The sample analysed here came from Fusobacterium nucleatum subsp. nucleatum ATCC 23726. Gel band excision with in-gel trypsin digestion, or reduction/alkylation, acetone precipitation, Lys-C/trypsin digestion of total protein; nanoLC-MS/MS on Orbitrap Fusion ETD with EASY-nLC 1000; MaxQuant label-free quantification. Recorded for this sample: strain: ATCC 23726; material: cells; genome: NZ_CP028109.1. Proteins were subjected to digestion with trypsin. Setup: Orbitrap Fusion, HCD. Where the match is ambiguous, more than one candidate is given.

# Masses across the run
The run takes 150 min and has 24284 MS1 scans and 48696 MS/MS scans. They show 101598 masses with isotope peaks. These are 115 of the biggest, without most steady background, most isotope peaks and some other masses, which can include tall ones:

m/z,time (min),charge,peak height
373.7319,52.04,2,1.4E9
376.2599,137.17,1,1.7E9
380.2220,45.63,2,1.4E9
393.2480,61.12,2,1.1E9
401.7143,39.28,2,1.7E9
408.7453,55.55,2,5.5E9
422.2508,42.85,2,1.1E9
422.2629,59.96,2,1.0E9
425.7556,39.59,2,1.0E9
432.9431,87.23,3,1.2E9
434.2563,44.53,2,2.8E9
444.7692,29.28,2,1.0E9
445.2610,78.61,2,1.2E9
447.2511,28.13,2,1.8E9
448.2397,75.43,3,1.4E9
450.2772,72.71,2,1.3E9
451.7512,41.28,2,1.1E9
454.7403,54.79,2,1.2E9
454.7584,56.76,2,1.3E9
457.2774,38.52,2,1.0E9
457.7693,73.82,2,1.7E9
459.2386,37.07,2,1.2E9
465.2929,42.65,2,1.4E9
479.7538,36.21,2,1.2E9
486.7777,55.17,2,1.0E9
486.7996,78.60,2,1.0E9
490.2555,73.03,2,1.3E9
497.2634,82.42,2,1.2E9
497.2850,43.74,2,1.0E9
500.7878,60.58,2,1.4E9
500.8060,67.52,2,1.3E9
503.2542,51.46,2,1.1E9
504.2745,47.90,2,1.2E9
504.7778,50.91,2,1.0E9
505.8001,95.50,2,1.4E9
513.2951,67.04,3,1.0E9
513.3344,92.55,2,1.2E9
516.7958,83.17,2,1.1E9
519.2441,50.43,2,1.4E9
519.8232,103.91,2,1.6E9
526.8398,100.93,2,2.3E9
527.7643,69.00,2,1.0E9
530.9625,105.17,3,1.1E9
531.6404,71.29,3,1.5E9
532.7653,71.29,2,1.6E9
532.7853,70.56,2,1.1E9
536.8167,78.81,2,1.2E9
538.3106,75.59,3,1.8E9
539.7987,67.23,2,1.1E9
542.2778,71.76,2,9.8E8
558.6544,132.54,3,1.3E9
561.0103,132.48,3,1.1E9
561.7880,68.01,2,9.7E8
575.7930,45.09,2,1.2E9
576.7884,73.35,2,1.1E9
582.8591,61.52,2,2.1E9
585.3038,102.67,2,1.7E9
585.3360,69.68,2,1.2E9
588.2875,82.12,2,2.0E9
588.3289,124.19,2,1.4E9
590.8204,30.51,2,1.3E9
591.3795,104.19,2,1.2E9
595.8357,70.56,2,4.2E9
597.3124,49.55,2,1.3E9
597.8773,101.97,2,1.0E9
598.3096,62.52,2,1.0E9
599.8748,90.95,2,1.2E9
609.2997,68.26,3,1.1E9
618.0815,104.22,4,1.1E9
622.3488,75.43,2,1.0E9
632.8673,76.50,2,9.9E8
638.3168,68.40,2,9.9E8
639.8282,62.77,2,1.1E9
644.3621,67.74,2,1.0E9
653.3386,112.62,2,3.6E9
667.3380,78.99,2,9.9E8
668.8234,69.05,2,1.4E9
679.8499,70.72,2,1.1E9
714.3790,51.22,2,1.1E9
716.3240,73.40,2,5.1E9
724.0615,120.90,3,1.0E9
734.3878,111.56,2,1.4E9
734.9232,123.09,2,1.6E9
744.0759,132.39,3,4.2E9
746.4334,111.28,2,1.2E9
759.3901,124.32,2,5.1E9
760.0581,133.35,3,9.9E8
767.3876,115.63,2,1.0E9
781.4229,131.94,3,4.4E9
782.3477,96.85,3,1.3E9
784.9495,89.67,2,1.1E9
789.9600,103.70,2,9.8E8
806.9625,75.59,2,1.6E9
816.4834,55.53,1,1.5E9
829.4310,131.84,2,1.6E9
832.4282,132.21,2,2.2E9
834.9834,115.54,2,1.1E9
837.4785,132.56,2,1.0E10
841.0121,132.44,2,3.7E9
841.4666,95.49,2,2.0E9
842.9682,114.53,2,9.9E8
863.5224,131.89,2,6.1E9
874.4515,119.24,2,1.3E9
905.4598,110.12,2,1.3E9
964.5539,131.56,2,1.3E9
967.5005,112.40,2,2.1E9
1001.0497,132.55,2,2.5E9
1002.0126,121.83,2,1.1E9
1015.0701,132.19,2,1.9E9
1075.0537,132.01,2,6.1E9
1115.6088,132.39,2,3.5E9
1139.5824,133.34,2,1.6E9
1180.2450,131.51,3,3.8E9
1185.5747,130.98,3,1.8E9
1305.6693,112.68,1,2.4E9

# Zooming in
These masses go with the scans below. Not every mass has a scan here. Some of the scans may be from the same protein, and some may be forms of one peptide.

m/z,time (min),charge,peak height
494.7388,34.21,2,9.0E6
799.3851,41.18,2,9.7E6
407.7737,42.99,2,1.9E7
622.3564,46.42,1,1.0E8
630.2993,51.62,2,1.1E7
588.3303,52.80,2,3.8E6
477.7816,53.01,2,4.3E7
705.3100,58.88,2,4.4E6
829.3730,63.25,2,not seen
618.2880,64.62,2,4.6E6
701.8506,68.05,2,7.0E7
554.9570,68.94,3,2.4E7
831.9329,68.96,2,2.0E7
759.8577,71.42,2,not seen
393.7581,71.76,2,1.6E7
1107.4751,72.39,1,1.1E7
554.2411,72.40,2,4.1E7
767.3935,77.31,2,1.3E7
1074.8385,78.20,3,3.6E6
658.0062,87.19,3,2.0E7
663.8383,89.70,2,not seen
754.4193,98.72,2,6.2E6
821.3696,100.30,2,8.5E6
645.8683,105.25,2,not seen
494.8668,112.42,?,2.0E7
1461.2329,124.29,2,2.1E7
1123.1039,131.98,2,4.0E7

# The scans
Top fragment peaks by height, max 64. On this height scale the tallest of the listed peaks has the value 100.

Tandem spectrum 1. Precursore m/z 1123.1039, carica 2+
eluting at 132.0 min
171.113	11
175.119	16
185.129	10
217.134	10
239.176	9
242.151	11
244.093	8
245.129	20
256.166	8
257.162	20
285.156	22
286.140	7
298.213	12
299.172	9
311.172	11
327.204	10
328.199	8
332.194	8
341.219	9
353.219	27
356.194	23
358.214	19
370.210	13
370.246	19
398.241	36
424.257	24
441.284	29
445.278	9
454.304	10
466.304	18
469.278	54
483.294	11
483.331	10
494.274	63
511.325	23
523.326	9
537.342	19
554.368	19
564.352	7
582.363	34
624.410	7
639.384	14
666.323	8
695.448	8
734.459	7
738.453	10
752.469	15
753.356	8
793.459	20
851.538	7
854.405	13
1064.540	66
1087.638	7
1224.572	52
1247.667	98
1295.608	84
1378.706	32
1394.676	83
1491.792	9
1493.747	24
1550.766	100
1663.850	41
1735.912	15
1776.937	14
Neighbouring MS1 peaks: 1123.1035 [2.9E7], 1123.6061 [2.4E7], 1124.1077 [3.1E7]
Candidate sequences:
* VGGALALLGVVAC(+57.02)PITSGDTAFR | probable
Annotated peaks: 171.113 (internal-LG), 175.119 (y1), 185.129 (internal-AL), 242.151 (internal-GAL), 256.166 (internal-ALA), 257.162 (a4), 285.156 (b4), 298.213 (internal-LAL), 299.172 (internal-GGAL), 327.204 (internal-GVVA), 370.246 (a5), 398.241 (b5), 441.284 (a6), 469.278 (b6), 494.274 (y4), 554.368 (a7), 564.352 (b7-H2O), 582.363 (b7), 666.323 (y6), 695.448 (b8), 734.459 (b9-H2O), 752.469 (b9), 753.356 (y7), 851.538 (b10), 854.405 (y8), 1064.540 (y10), 1224.572 (y11), 1295.608 (y12), 1394.676 (y13), 1493.747 (y14), 1550.766 (y15), 1663.850 (y16), 1776.937 (y17)

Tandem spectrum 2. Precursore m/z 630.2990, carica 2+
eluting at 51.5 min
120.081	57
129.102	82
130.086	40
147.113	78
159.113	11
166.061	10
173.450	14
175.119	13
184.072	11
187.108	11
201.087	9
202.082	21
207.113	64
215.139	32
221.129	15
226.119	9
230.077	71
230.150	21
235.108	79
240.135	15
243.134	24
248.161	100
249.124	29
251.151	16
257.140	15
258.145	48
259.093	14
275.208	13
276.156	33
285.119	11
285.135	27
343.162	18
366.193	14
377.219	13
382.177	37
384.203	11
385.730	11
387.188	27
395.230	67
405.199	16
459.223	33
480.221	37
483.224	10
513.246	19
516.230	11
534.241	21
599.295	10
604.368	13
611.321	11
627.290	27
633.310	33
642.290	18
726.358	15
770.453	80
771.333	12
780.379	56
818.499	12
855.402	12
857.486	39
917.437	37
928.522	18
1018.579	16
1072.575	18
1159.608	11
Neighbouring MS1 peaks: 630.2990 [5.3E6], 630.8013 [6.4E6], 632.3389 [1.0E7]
Candidate sequences:
* NDIHFVEEEK | secure
From: Lipoprotein (HMPREF0397_0201, D5RAG6)
Annotated peaks: 120.081 (Imm-F), 129.102 (y1-H2O), 130.086 (y1-NH3), 147.113 (y1), 202.082 (a2), 230.077 (b2), 251.151 (internal-IH), 257.140 (internal-HF-CO), 258.145 (y2-H2O), 259.093 (internal-EE), 276.156 (y2), 285.135 (internal-HF), 343.162 (b3), 382.177 (y6-NH3 2+), 384.203 (internal-HFV), 387.188 (y3-H2O), 405.199 (y3), 459.223 (y7 2+), 480.221 (b4), 513.246 (internal-DIHF), 516.230 (y4-H2O), 534.241 (y4), 599.295 (a5), 627.290 (b5), 633.310 (y5), 726.358 (b6), 780.379 (y6), 855.402 (b7), 917.437 (y7)

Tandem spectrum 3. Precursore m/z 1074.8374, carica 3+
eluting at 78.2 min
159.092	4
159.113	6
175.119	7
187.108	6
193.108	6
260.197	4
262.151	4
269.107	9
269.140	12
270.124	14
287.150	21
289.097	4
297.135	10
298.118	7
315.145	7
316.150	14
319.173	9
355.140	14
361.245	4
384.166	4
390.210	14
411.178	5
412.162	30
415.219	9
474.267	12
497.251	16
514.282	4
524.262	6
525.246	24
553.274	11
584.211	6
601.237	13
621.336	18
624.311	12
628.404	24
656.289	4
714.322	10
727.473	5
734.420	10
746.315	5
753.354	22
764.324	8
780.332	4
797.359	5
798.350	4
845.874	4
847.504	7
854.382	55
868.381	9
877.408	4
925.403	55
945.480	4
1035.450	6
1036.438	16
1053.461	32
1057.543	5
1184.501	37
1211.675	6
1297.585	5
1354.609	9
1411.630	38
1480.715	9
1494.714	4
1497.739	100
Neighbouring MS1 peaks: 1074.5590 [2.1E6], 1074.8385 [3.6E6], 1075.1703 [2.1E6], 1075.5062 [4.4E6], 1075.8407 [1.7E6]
Candidate sequences:
* DDLKNIEARHM(+15.99)ATGNYDENDLSSIENLK picked at isotope +1 | outside chance
* DDLKN(+0.98)IEARHM(+15.99)ATGNYDENDLSSIENLK | outside chance
* DDLKNIEARHM(+15.99)ATGN(+0.98)YDENDLSSIENLK | outside chance
* DDLKNIEARHM(+15.99)ATGNYDENDLSSIEN(+0.98)LK | outside chance
From: Lipoprotein (HMPREF0397_0201, D5RAG6), if the peptide is right
Annotated peaks, taking the likeliest candidate: 260.197 (y2), 316.150 (a3), 1494.714 (b13-NH3)

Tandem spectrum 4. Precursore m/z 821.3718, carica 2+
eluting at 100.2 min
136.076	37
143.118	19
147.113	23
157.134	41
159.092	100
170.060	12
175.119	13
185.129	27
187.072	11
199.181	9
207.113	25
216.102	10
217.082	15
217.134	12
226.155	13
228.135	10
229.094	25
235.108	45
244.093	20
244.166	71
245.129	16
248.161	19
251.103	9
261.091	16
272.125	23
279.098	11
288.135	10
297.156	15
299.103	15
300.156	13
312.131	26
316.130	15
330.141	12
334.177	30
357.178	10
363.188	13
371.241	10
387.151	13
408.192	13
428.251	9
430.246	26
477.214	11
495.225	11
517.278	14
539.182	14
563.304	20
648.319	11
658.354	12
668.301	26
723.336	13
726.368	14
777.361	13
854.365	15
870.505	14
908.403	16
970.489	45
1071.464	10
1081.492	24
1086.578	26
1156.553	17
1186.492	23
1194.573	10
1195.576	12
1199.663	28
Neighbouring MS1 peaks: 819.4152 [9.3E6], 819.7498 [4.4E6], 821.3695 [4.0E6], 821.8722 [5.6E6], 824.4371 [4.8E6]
Candidate sequences:
* LADGVDYMEMSWPK | secure
From: Carbon starvation protein CstA (cstA, D5RAZ0)
Annotated peaks: 136.076 (Imm-Y), 147.113 (y1), 157.134 (a2), 159.092 (Imm-W), 185.129 (b2), 226.155 (y2-H2O), 244.093 (internal-ADG), 244.166 (y2), 272.125 (internal-DGV), 300.156 (b3), 357.178 (b4), 387.151 (internal-DGVD), 430.246 (y3), 517.278 (y4), 539.182 (internal-DYME), 648.319 (y5), 777.361 (y6), 908.403 (y7), 1071.464 (y8), 1186.492 (y9)
Probably co-isolated: GIWEGEPFYSIDTK, charge 2, m/z 821.39; its peaks: 248.161 (y2), 363.188 (y3), 563.304 (y5), 726.368 (y6), 970.489 (y8), 1156.553 (y10)

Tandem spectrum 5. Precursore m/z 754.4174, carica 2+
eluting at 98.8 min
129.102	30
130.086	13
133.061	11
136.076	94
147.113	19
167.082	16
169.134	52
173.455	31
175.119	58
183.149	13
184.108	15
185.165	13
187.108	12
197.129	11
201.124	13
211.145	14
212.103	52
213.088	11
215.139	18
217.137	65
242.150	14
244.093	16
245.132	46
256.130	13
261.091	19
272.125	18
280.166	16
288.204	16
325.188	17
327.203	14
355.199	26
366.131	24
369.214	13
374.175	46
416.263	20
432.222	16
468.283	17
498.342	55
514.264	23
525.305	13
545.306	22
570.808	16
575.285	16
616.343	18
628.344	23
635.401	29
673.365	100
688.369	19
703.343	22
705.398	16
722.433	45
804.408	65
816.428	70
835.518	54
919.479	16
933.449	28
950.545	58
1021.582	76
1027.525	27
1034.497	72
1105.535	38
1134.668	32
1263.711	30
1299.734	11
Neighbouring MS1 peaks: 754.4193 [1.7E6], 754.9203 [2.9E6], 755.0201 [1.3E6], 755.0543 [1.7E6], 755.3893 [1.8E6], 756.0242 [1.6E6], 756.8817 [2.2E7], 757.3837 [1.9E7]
Candidate sequences:
* LMELADLSHPLLR | secure
From: 7TM-HD extracellular (HMPREF0397_0582, D5RBJ7)
Annotated peaks: 175.119 (y1), 217.137 (a2), 245.132 (b2), 288.204 (y2), 374.175 (b3), 498.342 (y4), 635.401 (y5), 722.433 (y6), 835.518 (y7), 950.545 (y8), 1021.582 (y9), 1134.668 (y10), 1263.711 (y11)

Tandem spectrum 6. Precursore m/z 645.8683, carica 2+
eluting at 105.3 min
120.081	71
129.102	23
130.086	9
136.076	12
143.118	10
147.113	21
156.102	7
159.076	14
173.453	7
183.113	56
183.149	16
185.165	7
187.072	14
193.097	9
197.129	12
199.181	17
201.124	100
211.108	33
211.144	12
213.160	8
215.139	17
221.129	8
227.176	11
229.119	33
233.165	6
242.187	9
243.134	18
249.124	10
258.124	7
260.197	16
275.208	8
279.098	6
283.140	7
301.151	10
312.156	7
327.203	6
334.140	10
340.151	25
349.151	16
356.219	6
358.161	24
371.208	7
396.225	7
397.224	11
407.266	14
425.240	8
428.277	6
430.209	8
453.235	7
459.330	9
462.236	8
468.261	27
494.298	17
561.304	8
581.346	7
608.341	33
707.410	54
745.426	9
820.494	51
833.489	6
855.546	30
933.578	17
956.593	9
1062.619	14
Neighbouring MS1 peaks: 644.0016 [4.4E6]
Candidate sequences:
* EVEIIVNSFLK | secure
From: 7TM-HD extracellular (HMPREF0397_0582, D5RBJ7)
Annotated peaks: 120.081 (Imm-F), 129.102 (y1-H2O), 130.086 (y1-NH3), 147.113 (y1), 185.165 (internal-IV-CO), 199.181 (internal-II-CO), 201.124 (a2), 211.108 (b2-H2O), 213.160 (internal-IV), 215.139 (internal-EI-CO), 227.176 (internal-II), 229.119 (b2), 242.187 (y2-H2O), 243.134 (internal-EI), 260.197 (y2), 283.140 (internal-VNS-H2O), 301.151 (internal-VNS), 327.203 (internal-IVN), 340.151 (b3-H2O), 349.151 (internal-NSF), 356.219 (internal-EII), 358.161 (b3), 407.266 (y3), 453.235 (b4-H2O), 462.236 (internal-NSFL), 494.298 (y4), 581.346 (y10 2+), 608.341 (y5), 707.410 (y6), 820.494 (y7), 933.578 (y8), 1062.619 (y9)

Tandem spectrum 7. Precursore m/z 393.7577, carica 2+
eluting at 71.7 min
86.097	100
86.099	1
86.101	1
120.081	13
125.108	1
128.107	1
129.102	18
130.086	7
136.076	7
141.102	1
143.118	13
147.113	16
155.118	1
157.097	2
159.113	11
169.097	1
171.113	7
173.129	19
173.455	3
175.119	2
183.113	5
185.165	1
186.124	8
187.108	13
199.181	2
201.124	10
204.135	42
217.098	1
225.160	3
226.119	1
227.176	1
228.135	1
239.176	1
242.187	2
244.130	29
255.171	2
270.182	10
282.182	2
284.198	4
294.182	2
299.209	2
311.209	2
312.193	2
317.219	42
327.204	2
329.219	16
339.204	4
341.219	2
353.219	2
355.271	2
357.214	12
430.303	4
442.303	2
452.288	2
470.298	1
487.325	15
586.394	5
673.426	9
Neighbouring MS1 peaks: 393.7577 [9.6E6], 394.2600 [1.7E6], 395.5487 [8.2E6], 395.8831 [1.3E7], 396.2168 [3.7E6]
Candidate sequences:
* ISVGILGK | secure
From: Carbon starvation protein CstA (cstA, D5RAZ0)
Annotated peaks: 86.097 (Imm-L/I), 129.102 (y1-H2O), 130.086 (y1-NH3), 143.118 (internal-GI-CO), 147.113 (y1), 157.097 (internal-VG), 171.113 (internal-GI), 173.129 (a2), 183.113 (b2-H2O), 186.124 (y2-H2O), 187.108 (y2-NH3), 199.181 (internal-IL-CO), 201.124 (b2), 204.135 (y2), 226.119 (internal-SVG-H2O), 227.176 (internal-IL), 244.130 (internal-SVG), 270.182 (internal-VGI), 282.182 (b3-H2O), 284.198 (internal-GIL), 299.209 (y3-H2O), 317.219 (y3), 329.219 (a4), 339.204 (b4-H2O), 341.219 (internal-GILG), 357.214 (b4), 430.303 (y4), 442.303 (a5), 452.288 (b5-H2O), 470.298 (b5), 487.325 (y5), 586.394 (y6), 673.426 (y7)

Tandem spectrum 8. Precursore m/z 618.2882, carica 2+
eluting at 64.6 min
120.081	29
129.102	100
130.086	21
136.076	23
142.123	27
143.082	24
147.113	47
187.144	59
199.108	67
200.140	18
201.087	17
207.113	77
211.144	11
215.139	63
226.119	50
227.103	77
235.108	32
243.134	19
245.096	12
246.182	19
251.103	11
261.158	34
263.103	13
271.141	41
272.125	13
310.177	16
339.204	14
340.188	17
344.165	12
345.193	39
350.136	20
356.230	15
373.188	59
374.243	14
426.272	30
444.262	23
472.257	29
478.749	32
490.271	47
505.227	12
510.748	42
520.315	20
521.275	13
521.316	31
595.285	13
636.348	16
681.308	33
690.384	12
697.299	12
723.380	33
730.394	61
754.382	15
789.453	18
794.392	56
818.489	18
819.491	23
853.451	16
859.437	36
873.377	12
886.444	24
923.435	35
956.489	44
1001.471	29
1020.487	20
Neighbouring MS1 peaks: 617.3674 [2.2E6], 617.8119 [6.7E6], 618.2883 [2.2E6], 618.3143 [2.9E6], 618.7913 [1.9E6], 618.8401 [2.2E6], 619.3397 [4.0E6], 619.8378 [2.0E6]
Candidate sequences:
* SFDYSGFERK | secure
From: 7TM-HD extracellular (HMPREF0397_0582, D5RBJ7)
Annotated peaks: 120.081 (Imm-F), 129.102 (y1-H2O), 130.086 (y1-NH3), 136.076 (Imm-Y), 147.113 (y1), 207.113 (a2), 235.108 (b2), 350.136 (b3), 636.348 (y5), 723.380 (y6), 886.444 (y7), 1001.471 (y8)

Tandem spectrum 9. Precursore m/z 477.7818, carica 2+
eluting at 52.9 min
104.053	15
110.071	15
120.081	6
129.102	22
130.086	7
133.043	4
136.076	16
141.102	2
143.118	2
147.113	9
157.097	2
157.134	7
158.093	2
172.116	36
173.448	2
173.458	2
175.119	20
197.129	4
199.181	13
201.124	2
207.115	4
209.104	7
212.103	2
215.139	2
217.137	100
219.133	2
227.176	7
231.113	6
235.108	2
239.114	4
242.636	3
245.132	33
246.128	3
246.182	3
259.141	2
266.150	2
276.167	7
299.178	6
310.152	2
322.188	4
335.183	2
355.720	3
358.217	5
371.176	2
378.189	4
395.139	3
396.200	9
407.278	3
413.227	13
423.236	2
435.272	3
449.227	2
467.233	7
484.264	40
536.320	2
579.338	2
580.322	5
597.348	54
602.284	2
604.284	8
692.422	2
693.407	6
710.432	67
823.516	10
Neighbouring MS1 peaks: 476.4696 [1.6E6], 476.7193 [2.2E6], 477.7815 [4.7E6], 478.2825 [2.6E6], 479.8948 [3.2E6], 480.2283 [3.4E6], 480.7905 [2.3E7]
Candidate sequences:
* MIILAHTR | secure
From: 7TM-HD extracellular (HMPREF0397_0582, D5RBJ7)
Annotated peaks: 104.053 (Imm-M), 110.071 (Imm-H), 158.093 (y1-NH3), 175.119 (y1), 199.181 (internal-II-CO), 209.104 (internal-AH), 217.137 (a2), 227.176 (internal-II), 239.114 (internal-HT), 242.636 (y4 2+), 245.132 (b2), 259.141 (y2-NH3), 276.167 (y2), 299.178 (y5 2+), 310.152 (internal-AHT), 322.188 (internal-LAH), 355.720 (y6 2+), 358.217 (b3), 396.200 (y3-NH3), 413.227 (y3), 423.236 (internal-LAHT), 435.272 (internal-ILAH), 467.233 (y4-NH3), 484.264 (y4), 579.338 (y5-H2O), 580.322 (y5-NH3), 597.348 (y5), 692.422 (y6-H2O), 693.407 (y6-NH3), 710.432 (y6), 823.516 (y7)

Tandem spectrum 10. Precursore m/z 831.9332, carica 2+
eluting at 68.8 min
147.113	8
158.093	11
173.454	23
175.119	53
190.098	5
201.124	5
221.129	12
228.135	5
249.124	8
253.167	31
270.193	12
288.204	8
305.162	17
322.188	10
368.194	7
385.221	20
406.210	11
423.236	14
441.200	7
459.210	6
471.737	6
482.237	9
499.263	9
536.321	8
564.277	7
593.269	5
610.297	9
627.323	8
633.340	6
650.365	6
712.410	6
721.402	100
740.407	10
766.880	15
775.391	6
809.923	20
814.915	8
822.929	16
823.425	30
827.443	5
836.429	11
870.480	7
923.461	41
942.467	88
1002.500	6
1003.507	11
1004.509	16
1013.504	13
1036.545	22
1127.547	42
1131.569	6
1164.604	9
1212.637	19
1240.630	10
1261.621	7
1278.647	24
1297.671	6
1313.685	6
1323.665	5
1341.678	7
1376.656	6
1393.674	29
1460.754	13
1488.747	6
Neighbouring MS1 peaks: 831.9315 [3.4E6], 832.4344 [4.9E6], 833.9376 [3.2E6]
Candidate sequences:
* IRDNQLSDANITFR | secure
From: 7TM-HD extracellular (HMPREF0397_0582, D5RBJ7)
Annotated peaks: 158.093 (y1-NH3), 175.119 (y1), 201.124 (internal-LS), 221.129 (internal-TF-CO), 228.135 (internal-NI), 249.124 (internal-TF), 253.167 (b2-NH3), 270.193 (b2), 305.162 (y2-NH3), 322.188 (y2), 368.194 (b3-NH3), 385.221 (b3), 406.210 (y3-NH3), 423.236 (y3), 471.737 (b8 2+), 482.237 (b4-NH3), 499.263 (b4), 536.321 (y4), 564.277 (b10 2+), 610.297 (b5-NH3), 627.323 (b5), 633.340 (y5-NH3), 650.365 (y5), 712.410 (a6), 721.402 (y6), 740.407 (b6), 766.880 (y13-NH3 2+), 775.391 (y13 2+), 822.929 (precursor-H2O 2+), 823.425 (precursor-NH3 2+), 827.443 (b7), 836.429 (y7), 923.461 (y8), 942.467 (b8), 1013.504 (b9), 1036.545 (y9), 1127.547 (b10), 1164.604 (y10), 1212.637 (a11), 1240.630 (b11), 1261.621 (y11-NH3), 1278.647 (y11), 1313.685 (a12), 1323.665 (b12-H2O), 1341.678 (b12), 1376.656 (y12-NH3), 1393.674 (y12), 1460.754 (a13), 1488.747 (b13)

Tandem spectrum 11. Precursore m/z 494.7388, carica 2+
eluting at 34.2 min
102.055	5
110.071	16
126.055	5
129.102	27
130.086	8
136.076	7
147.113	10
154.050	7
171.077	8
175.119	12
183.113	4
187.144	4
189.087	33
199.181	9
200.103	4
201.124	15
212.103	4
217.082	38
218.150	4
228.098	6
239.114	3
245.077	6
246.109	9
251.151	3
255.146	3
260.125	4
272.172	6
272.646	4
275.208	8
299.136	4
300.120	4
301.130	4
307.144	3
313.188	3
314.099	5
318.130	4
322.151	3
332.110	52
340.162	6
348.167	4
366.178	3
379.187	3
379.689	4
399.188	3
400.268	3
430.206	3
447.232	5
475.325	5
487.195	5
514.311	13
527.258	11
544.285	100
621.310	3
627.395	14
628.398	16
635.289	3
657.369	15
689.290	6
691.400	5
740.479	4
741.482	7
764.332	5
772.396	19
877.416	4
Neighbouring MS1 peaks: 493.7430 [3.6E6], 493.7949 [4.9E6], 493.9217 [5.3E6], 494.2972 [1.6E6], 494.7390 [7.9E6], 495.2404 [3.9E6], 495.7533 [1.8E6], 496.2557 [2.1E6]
Candidate sequences:
* SEDIPNSAR | secure
From: Sodium:neurotransmitter symporter family protein (HMPREF0397_1803, D5RF18)
Annotated peaks: 102.055 (Imm-E), 175.119 (y1), 189.087 (a2), 212.103 (internal-PN), 217.082 (b2), 245.077 (internal-ED), 272.646 (y5 2+), 299.136 (internal-PNS), 314.099 (b3-H2O), 332.110 (b3), 430.206 (y4-NH3), 447.232 (y4), 527.258 (y5-NH3), 544.285 (y5), 657.369 (y6), 772.396 (y7)
Probably co-isolated: SGTLLNKPR, charge 2, m/z 493.29; its peaks: 246.109 (b3), 272.172 (y2), 400.268 (y3), 514.311 (y4), 627.395 (y5), 740.479 (y6)

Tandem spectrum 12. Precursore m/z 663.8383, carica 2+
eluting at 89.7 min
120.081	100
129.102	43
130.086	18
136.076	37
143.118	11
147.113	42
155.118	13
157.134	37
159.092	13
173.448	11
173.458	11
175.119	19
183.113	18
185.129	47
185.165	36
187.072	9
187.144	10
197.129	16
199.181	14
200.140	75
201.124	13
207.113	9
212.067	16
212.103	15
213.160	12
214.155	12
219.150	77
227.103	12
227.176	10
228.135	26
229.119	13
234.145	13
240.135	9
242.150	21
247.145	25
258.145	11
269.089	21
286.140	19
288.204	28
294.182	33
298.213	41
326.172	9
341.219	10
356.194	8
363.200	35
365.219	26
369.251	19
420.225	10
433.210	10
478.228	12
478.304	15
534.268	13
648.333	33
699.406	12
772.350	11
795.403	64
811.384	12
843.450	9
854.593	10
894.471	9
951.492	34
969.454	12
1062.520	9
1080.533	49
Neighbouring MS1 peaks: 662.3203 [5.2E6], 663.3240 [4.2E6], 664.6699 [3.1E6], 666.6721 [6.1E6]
Candidate sequences:
* FVEGVFGIDTSR | secure
From: Carbon starvation protein CstA (cstA, D5RAZ0)
Annotated peaks: 120.081 (Imm-F), 175.119 (y1), 219.150 (a2), 247.145 (b2), 286.140 (internal-VEG), 363.200 (y3), 433.210 (b4), 478.228 (y4), 648.333 (y6), 795.403 (y7), 894.471 (y8), 951.492 (y9), 1062.520 (y10-H2O), 1080.533 (y10)

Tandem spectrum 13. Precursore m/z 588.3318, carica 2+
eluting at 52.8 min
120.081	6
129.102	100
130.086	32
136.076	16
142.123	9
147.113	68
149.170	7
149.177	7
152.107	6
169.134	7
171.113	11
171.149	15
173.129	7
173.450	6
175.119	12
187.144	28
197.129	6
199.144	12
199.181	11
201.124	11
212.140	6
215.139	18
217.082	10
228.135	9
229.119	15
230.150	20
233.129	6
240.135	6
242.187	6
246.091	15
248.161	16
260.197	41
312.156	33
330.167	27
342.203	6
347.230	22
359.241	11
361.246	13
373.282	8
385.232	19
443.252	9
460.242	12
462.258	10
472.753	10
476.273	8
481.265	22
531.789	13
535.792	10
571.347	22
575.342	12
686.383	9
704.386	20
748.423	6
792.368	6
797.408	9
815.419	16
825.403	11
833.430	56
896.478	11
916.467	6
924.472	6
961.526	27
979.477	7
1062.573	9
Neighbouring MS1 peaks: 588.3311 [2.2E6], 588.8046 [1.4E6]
Candidate sequences:
* LTKEELDSIK | secure
From: Lipoprotein (HMPREF0397_0201, D5RAG6)
Annotated peaks: 129.102 (y1-H2O), 130.086 (y1-NH3), 147.113 (y1), 173.129 (internal-SI-CO), 187.144 (a2), 197.129 (b2-H2O), 201.124 (internal-SI), 212.140 (internal-TK-H2O), 215.139 (b2), 229.119 (internal-LD), 230.150 (internal-TK), 242.187 (y2-H2O), 260.197 (y2), 347.230 (y3), 462.258 (y4), 472.753 (y8-NH3 2+), 481.265 (y8 2+), 531.789 (y9 2+), 575.342 (y5), 704.386 (y6), 815.419 (y7-H2O), 833.430 (y7), 916.467 (b8), 961.526 (y8), 1062.573 (y9)

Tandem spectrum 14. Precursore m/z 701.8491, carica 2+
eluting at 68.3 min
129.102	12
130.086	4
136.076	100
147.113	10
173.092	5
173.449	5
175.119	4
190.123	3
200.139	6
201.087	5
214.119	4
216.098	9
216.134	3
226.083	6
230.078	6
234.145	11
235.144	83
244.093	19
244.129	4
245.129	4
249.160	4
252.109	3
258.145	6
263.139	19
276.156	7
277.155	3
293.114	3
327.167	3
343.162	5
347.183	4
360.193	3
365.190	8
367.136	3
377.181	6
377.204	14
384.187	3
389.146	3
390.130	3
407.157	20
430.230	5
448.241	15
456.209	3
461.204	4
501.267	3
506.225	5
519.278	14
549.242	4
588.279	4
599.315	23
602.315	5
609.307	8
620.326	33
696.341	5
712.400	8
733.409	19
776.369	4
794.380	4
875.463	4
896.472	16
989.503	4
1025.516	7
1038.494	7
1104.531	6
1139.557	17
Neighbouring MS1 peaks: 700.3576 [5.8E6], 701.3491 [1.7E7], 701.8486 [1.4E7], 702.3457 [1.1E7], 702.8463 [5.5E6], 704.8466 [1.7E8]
Candidate sequences:
* NLHNDISPFMSK | probable
From: 7TM-HD extracellular (HMPREF0397_0582, D5RBJ7)
Annotated peaks: 129.102 (y1-H2O), 130.086 (y1-NH3), 147.113 (y1), 200.139 (a2), 216.134 (y2-H2O), 234.145 (y2), 347.183 (b3-H2O), 365.190 (b3), 588.279 (y10 2+), 609.307 (y5), 696.341 (y6), 776.369 (b7-H2O), 794.380 (b7), 1038.494 (b9)
Probably co-isolated: YVNEYITAATEK, charge 2, m/z 701.35; its peaks: 263.139 (b2), 276.156 (y2), 377.181 (b3), 377.204 (y3), 448.241 (y4), 506.225 (b4), 519.278 (y5), 620.326 (y6), 733.409 (y7), 896.472 (y8), 1025.516 (y9), 1139.557 (y10)

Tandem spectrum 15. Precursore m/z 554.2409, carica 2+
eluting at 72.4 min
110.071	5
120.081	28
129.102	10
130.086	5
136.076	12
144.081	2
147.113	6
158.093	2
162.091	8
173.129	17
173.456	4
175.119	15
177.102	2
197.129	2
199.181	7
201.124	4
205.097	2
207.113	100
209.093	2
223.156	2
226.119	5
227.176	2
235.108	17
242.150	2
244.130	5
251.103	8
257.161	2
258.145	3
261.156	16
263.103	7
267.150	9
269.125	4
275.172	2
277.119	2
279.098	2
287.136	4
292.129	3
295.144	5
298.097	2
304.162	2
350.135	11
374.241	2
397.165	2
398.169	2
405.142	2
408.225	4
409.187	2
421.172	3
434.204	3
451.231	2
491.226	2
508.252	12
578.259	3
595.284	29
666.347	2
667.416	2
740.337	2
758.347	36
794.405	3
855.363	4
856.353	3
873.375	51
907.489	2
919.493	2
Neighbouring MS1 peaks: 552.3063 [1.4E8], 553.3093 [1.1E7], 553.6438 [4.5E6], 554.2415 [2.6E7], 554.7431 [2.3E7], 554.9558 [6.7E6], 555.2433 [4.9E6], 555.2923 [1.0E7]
Compared with scan 8, the neutral mass is about 128.09 Da lighter. Shared peaks include scan 8's b2 and b3. Shifted by that mass: scan 8's y5 to 508.252 (y4 here), y6 to 595.284 (y5 here), y7 to 758.347 (y6 here), y8 to 873.375 (y7 here).
Candidate sequences:
* SFDYSGFER | secure
From: 7TM-HD extracellular (HMPREF0397_0582, D5RBJ7)
Annotated peaks: 120.081 (Imm-F), 136.076 (Imm-Y), 158.093 (y1-NH3), 175.119 (y1), 177.102 (internal-GF-CO), 205.097 (internal-GF), 207.113 (a2), 235.108 (b2), 251.103 (internal-YS), 263.103 (internal-FD), 277.119 (internal-FE), 279.098 (internal-DY), 287.136 (y2-NH3), 292.129 (internal-SGF), 304.162 (y2), 350.135 (b3), 421.172 (internal-SGFE), 434.204 (y3-NH3), 451.231 (y3), 491.226 (y4-NH3), 508.252 (y4), 578.259 (y5-NH3), 595.284 (y5), 740.337 (y6-H2O), 758.347 (y6), 855.363 (y7-H2O), 856.353 (y7-NH3), 873.375 (y7)

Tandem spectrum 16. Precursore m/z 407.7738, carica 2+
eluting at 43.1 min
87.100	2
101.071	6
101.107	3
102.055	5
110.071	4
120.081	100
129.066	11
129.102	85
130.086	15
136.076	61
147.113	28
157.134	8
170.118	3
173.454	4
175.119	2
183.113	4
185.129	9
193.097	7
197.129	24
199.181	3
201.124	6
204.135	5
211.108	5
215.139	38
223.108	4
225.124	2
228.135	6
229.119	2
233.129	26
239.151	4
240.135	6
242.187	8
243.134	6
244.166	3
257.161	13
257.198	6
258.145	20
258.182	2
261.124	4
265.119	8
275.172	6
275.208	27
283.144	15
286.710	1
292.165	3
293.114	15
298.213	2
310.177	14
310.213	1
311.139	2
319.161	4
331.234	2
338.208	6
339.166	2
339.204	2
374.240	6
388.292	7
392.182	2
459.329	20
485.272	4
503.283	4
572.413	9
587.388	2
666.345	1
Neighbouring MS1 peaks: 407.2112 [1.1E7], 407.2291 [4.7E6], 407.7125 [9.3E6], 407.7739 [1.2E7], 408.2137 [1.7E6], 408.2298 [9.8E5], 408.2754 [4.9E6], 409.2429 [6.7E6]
Candidate sequences:
* EIIAIKK | favoured
* EILALKK | outside chance
From: 7TM-HD extracellular (HMPREF0397_0582, D5RBJ7)
Annotated peaks, taking the likeliest candidate: 101.107 (Imm-K), 102.055 (a1), 129.102 (y1-H2O), 130.086 (y1-NH3), 147.113 (y1), 215.139 (a2), 225.124 (b2-H2O), 243.134 (b2), 257.198 (y2-H2O), 258.182 (y2-NH3), 275.208 (y2), 286.710 (y5 2+), 298.213 (internal-IIA), 338.208 (b3-H2O), 388.292 (y3), 459.329 (y4), 572.413 (y5)

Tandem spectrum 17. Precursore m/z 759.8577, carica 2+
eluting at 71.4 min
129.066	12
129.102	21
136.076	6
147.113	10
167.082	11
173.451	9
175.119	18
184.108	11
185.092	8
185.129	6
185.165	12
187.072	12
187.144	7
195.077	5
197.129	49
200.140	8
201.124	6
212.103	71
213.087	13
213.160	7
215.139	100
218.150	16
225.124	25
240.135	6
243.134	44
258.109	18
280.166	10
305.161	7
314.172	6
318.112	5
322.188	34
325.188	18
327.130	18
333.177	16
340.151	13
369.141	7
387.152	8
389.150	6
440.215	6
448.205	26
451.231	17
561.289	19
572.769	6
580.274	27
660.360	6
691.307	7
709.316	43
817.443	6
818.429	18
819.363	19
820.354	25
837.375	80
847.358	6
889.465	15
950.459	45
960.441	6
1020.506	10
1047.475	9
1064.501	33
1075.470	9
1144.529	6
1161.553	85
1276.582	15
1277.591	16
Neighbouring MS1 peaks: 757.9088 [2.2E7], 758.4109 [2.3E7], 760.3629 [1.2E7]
Candidate sequences:
* EIDPNIQEEEFR | secure
From: 7TM-HD extracellular (HMPREF0397_0582, D5RBJ7)
Annotated peaks: 175.119 (y1), 184.108 (internal-PN-CO), 185.092 (internal-DP-CO), 212.103 (internal-PN), 213.087 (internal-DP), 215.139 (a2), 225.124 (b2-H2O), 243.134 (b2), 258.109 (internal-QE), 305.161 (y2-NH3), 322.188 (y2), 325.188 (internal-PNI), 327.130 (internal-DPN), 340.151 (b3-H2O), 369.141 (internal-QEE-H2O), 387.152 (internal-QEE), 440.215 (internal-IDPN), 451.231 (y3), 572.769 (y9-NH3 2+), 580.274 (y4), 691.307 (y5-H2O), 709.316 (y5), 819.363 (y6-H2O), 820.354 (y6-NH3), 837.375 (y6), 950.459 (y7), 1047.475 (y8-NH3), 1064.501 (y8), 1144.529 (y9-NH3), 1161.553 (y9), 1276.582 (y10), 1277.591 (y10 isotope)

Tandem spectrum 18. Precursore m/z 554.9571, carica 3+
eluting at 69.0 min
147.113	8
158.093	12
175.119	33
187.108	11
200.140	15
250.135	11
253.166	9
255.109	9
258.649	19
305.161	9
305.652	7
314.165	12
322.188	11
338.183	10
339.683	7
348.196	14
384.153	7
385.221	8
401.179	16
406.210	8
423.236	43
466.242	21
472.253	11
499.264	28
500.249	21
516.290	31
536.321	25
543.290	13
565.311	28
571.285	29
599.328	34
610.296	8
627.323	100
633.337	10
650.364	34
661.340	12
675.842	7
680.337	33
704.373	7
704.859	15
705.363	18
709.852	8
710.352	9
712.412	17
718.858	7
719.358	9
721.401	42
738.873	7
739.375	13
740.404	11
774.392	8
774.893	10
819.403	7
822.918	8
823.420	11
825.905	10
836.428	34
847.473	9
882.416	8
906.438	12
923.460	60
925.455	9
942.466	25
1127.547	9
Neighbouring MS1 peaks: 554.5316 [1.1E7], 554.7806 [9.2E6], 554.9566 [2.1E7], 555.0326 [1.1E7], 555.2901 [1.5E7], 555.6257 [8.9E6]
The same neutral mass as scan 10, in a different charge state and at about the same time. Shared peaks include that scan's y1, y2, y3, y4, y5, y6, y7 and y8.
Candidate sequences:
* IRDNQLSDANITFR | secure
From: 7TM-HD extracellular (HMPREF0397_0582, D5RBJ7)
Annotated peaks: 158.093 (y1-NH3), 175.119 (y1), 250.135 (b4 2+), 253.166 (b2-NH3), 305.161 (y2-NH3), 305.652 (b5-NH3 2+), 314.165 (b5 2+), 322.188 (y2), 385.221 (b3), 406.210 (y3-NH3), 423.236 (y3), 499.264 (b4), 536.321 (y4), 599.328 (a5), 610.296 (b5-NH3), 627.323 (b5), 633.337 (y5-NH3), 650.364 (y5), 704.373 (y6-NH3), 712.412 (a6), 721.401 (y6), 740.404 (b6), 819.403 (y7-NH3), 836.428 (y7), 906.438 (y8-NH3), 923.460 (y8), 942.466 (b8), 1127.547 (b10)
Probably co-isolated: DREVAPAWRPNGSVDVQYR, charge 4, m/z 554.53; its peaks: 338.183 (y2), 401.179 (b3), 466.242 (y3), 500.249 (b4), 565.311 (y4), 571.285 (b5), 680.337 (y5), 739.375 (b7), 925.455 (b8)

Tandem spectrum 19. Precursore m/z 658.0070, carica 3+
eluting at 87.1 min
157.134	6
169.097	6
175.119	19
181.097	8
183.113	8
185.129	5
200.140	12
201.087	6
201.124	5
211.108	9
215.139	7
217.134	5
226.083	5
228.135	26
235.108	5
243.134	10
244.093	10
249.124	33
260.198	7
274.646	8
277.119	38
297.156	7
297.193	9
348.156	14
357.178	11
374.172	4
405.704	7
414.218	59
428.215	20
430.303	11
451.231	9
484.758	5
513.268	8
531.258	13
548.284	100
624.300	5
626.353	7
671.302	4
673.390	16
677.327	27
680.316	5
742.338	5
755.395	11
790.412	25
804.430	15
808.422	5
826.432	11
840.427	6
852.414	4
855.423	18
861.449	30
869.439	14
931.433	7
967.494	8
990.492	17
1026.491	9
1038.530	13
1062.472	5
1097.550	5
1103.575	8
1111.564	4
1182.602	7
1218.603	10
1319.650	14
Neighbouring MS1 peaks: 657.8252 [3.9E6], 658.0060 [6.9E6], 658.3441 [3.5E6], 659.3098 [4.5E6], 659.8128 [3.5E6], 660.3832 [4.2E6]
Candidate sequences:
* INEPAKTDIEALEPFER | secure
From: 7TM-HD extracellular (HMPREF0397_0582, D5RBJ7)
Annotated peaks: 157.134 (internal-AL-CO), 169.097 (internal-PA), 175.119 (y1), 185.129 (internal-AL), 200.140 (a2), 201.087 (internal-EA), 211.108 (b2-NH3), 215.139 (internal-IE-CO), 226.083 (internal-NE-H2O), 228.135 (b2), 243.134 (internal-IE), 244.093 (internal-NE), 249.124 (internal-FE-CO), 274.646 (y4 2+), 277.119 (internal-FE), 297.193 (internal-PAK), 357.178 (b3), 374.172 (internal-EPF), 451.231 (y3), 513.268 (internal-PAKTD), 531.258 (y4-NH3), 548.284 (y4), 626.353 (internal-PAKTDI), 677.327 (y5), 790.412 (y6), 808.422 (y14 2+), 852.414 (b8-NH3), 861.449 (y7), 869.439 (b8), 990.492 (y8), 1103.575 (y9), 1111.564 (b10), 1182.602 (b11), 1218.603 (y10), 1319.650 (y11)

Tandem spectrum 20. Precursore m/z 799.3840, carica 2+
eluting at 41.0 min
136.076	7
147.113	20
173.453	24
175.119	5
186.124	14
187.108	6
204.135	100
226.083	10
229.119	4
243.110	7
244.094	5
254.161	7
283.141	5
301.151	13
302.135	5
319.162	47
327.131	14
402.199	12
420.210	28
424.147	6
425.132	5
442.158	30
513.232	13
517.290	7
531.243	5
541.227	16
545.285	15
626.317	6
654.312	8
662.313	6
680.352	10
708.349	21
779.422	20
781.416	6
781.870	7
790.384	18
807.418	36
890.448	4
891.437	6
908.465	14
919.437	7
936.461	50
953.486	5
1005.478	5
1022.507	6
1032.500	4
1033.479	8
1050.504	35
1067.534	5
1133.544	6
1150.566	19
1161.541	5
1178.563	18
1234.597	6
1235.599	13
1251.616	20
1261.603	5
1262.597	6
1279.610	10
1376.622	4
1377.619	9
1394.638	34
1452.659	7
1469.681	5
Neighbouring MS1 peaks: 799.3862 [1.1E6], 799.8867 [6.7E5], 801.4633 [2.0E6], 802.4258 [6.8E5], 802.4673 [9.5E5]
Candidate sequences:
* RPQYYVENQTDGK | secure
From: 7TM-HD extracellular (HMPREF0397_0582, D5RBJ7)
Annotated peaks: 136.076 (Imm-Y), 147.113 (y1), 186.124 (y2-H2O), 187.108 (y2-NH3), 204.135 (y2), 226.083 (internal-EN-H2O), 229.119 (internal-VE), 243.110 (internal-NQ), 244.094 (internal-EN), 254.161 (b2), 301.151 (y3-H2O), 302.135 (y3-NH3), 319.162 (y3), 402.199 (y4-H2O), 420.210 (y4), 517.290 (a4), 531.243 (y5-NH3), 545.285 (b4), 662.313 (y6), 680.352 (a5), 708.349 (b5), 779.422 (a6), 790.384 (precursor-H2O 2+), 807.418 (b6), 908.465 (a7), 919.437 (b7-NH3), 936.461 (b7), 1022.507 (a8), 1032.500 (b8-H2O), 1033.479 (b8-NH3), 1050.504 (b8), 1150.566 (a9), 1161.541 (b9-NH3), 1178.563 (b9), 1251.616 (a10), 1261.603 (b10-H2O), 1262.597 (b10-H2O isotope), 1279.610 (b10), 1376.622 (b11-H2O), 1377.619 (b11-NH3), 1394.638 (b11)

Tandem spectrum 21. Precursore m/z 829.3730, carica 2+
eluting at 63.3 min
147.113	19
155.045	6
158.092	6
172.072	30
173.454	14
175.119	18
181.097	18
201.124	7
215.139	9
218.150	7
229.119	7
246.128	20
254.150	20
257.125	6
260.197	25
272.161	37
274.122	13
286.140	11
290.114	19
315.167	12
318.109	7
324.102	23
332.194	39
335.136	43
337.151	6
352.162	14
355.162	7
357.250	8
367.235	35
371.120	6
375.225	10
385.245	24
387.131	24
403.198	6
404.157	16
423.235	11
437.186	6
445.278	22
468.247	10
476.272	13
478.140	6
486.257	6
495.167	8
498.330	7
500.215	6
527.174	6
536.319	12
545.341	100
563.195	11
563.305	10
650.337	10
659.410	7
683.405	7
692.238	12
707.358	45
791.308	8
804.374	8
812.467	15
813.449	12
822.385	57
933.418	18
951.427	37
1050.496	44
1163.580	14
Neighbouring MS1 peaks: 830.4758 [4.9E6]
Candidate sequences:
* GNYC(+57.02)IVEN(+0.98)GSSTDLK | secure
From: Lipoprotein (HMPREF0397_0201, D5RAG6)
Annotated peaks: 147.113 (y1), 155.045 (b2-NH3), 172.072 (b2), 260.197 (y2), 318.109 (b3-NH3), 335.136 (b3), 375.225 (y3), 437.186 (internal-YC(+57.02)I), 476.272 (y4), 478.140 (b4-NH3), 495.167 (b4), 563.305 (y5), 650.337 (y6), 707.358 (y7), 804.374 (y8-H2O), 822.385 (y8), 933.418 (y9-H2O), 951.427 (y9), 1050.496 (y10), 1163.580 (y11)

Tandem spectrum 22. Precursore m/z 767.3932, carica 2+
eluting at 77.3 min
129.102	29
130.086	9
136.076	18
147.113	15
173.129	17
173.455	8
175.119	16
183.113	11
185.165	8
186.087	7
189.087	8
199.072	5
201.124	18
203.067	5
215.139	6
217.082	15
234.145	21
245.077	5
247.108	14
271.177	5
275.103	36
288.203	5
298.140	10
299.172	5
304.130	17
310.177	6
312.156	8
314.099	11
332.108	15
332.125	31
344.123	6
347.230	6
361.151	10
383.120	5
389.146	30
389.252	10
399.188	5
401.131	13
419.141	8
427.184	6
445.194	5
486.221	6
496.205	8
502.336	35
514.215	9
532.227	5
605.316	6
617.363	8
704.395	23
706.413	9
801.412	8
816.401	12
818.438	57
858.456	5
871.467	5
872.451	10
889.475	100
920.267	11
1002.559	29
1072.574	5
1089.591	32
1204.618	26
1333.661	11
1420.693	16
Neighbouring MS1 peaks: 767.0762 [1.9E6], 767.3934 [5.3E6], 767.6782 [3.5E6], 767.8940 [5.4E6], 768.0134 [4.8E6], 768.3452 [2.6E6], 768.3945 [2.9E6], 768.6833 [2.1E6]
Candidate sequences:
* ISEDSLANSDLTLR | secure
From: Lipoprotein (HMPREF0397_0201, D5RAG6)
Annotated peaks: 173.129 (a2), 175.119 (y1), 183.113 (b2-H2O), 186.087 (internal-AN), 189.087 (internal-SE-CO), 199.072 (internal-SE-H2O), 201.124 (b2), 203.067 (internal-DS), 215.139 (internal-LT), 217.082 (internal-SE), 245.077 (internal-ED), 271.177 (y2-NH3), 288.203 (y2), 299.172 (internal-LAN), 312.156 (b3-H2O), 314.099 (internal-SED-H2O), 332.108 (internal-SED), 389.252 (y3), 419.141 (internal-SEDS), 427.184 (b4-H2O), 445.194 (b4), 502.336 (y4), 514.215 (b5-H2O), 532.227 (b5), 617.363 (y5), 704.395 (y6), 801.412 (y7-NH3), 818.438 (y7), 871.467 (y8-H2O), 872.451 (y8-NH3), 889.475 (y8), 1002.559 (y9), 1072.574 (y10-NH3), 1089.591 (y10), 1204.618 (y11), 1333.661 (y12), 1420.693 (y13)

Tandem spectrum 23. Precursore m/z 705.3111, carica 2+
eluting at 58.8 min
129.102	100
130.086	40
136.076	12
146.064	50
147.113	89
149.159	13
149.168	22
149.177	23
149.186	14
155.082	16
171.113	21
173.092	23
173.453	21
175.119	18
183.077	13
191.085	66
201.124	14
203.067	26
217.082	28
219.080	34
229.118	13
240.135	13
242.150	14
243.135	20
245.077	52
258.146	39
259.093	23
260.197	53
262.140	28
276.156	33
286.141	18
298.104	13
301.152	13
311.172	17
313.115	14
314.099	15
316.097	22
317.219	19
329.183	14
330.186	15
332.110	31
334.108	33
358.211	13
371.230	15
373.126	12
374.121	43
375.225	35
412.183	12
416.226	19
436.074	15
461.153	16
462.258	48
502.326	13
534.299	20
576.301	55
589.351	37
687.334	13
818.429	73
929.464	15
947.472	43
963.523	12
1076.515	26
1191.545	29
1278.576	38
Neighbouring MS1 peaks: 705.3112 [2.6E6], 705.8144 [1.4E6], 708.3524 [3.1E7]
Candidate sequences:
* MSDEELENSVEK | secure
From: Putative calcium-translocating P-type ATPase, PMCA-type (HMPREF0397_0157, D5RAC2)
Annotated peaks: 129.102 (y1-H2O), 130.086 (y1-NH3), 147.113 (y1), 191.085 (a2), 201.124 (internal-VE-CO), 203.067 (internal-SD), 217.082 (internal-DE-CO), 219.080 (b2), 229.118 (internal-VE), 243.135 (internal-EL), 245.077 (internal-DE), 258.146 (y2-H2O), 259.093 (internal-EE), 276.156 (y2), 301.152 (internal-NSV), 314.099 (internal-SDE-H2O), 316.097 (b3-H2O), 332.110 (internal-SDE), 334.108 (b3), 374.121 (internal-DEE), 375.225 (y3), 461.153 (internal-SDEE), 462.258 (y4), 576.301 (y5), 687.334 (y6-H2O), 818.429 (y7), 929.464 (y8-H2O), 947.472 (y8), 1076.515 (y9), 1191.545 (y10), 1278.576 (y11)

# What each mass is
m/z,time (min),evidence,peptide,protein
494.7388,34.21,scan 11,SEDIPNSAR,Sodium:neurotransmitter symporter family protein (D5RF18)
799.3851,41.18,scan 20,RPQYYVENQTDGK,7TM-HD extracellular (D5RBJ7)
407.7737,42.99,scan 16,EIIAIKK (I or L uncertain),7TM-HD extracellular (D5RBJ7)
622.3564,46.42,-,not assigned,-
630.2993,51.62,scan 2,NDIHFVEEEK,Lipoprotein (D5RAG6)
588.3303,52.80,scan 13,LTKEELDSIK,Lipoprotein (D5RAG6)
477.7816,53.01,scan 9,MIILAHTR,7TM-HD extracellular (D5RBJ7)
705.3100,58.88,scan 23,MSDEELENSVEK,"Putative calcium-translocating P-type ATPase, PMCA-type (D5RAC2)"
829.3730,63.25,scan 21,GNYC(+57.02)IVEN(+0.98)GSSTDLK,Lipoprotein (D5RAG6)
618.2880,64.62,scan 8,SFDYSGFERK,7TM-HD extracellular (D5RBJ7)
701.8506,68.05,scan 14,NLHNDISPFMSK,7TM-HD extracellular (D5RBJ7)
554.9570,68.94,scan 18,IRDNQLSDANITFR,7TM-HD extracellular (D5RBJ7)
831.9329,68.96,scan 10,IRDNQLSDANITFR,7TM-HD extracellular (D5RBJ7)
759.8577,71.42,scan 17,EIDPNIQEEEFR,7TM-HD extracellular (D5RBJ7)
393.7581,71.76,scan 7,ISVGILGK,cstA
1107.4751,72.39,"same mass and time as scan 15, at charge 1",SFDYSGFER,7TM-HD extracellular (D5RBJ7)
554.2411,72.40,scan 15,SFDYSGFER,7TM-HD extracellular (D5RBJ7)
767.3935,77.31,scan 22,ISEDSLANSDLTLR,Lipoprotein (D5RAG6)
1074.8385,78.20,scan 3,DDLKNIEARHM(+15.99)ATGNYDENDLSSIENLK picked at isotope +1 (only a guess),"Lipoprotein (D5RAG6), if the peptide is right"
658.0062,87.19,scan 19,INEPAKTDIEALEPFER,7TM-HD extracellular (D5RBJ7)
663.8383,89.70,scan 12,FVEGVFGIDTSR,cstA
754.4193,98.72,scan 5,LMELADLSHPLLR,7TM-HD extracellular (D5RBJ7)
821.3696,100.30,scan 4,LADGVDYMEMSWPK,cstA
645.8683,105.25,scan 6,EVEIIVNSFLK,7TM-HD extracellular (D5RBJ7)
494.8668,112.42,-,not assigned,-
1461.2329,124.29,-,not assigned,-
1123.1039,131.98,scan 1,VGGALALLGVVAC(+57.02)PITSGDTAFR,-

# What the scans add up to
- Scans 2, 13, 21 and 22: 4 peptides of Lipoprotein (HMPREF0397_0201, D5RAG6). These scans cover residues 74-112 and 197-206 of its 206 residues. Scan 3 may belong here too.
- Scans 4, 7 and 12: 3 peptides of Carbon starvation protein CstA (cstA, D5RAZ0). These scans cover residues 21-32, 39-52 and 304-311 of its 474 residues.
- Scans 5, 6, 8, 9, 10, 14, 15, 16, 17, 18, 19 and 20: 11 peptides of 7TM-HD extracellular (HMPREF0397_0582, D5RBJ7). These scans cover residues 127-133, 138-147, 196-212, 470-482, 530-562, 599-610 and 657-681 of its 697 residues.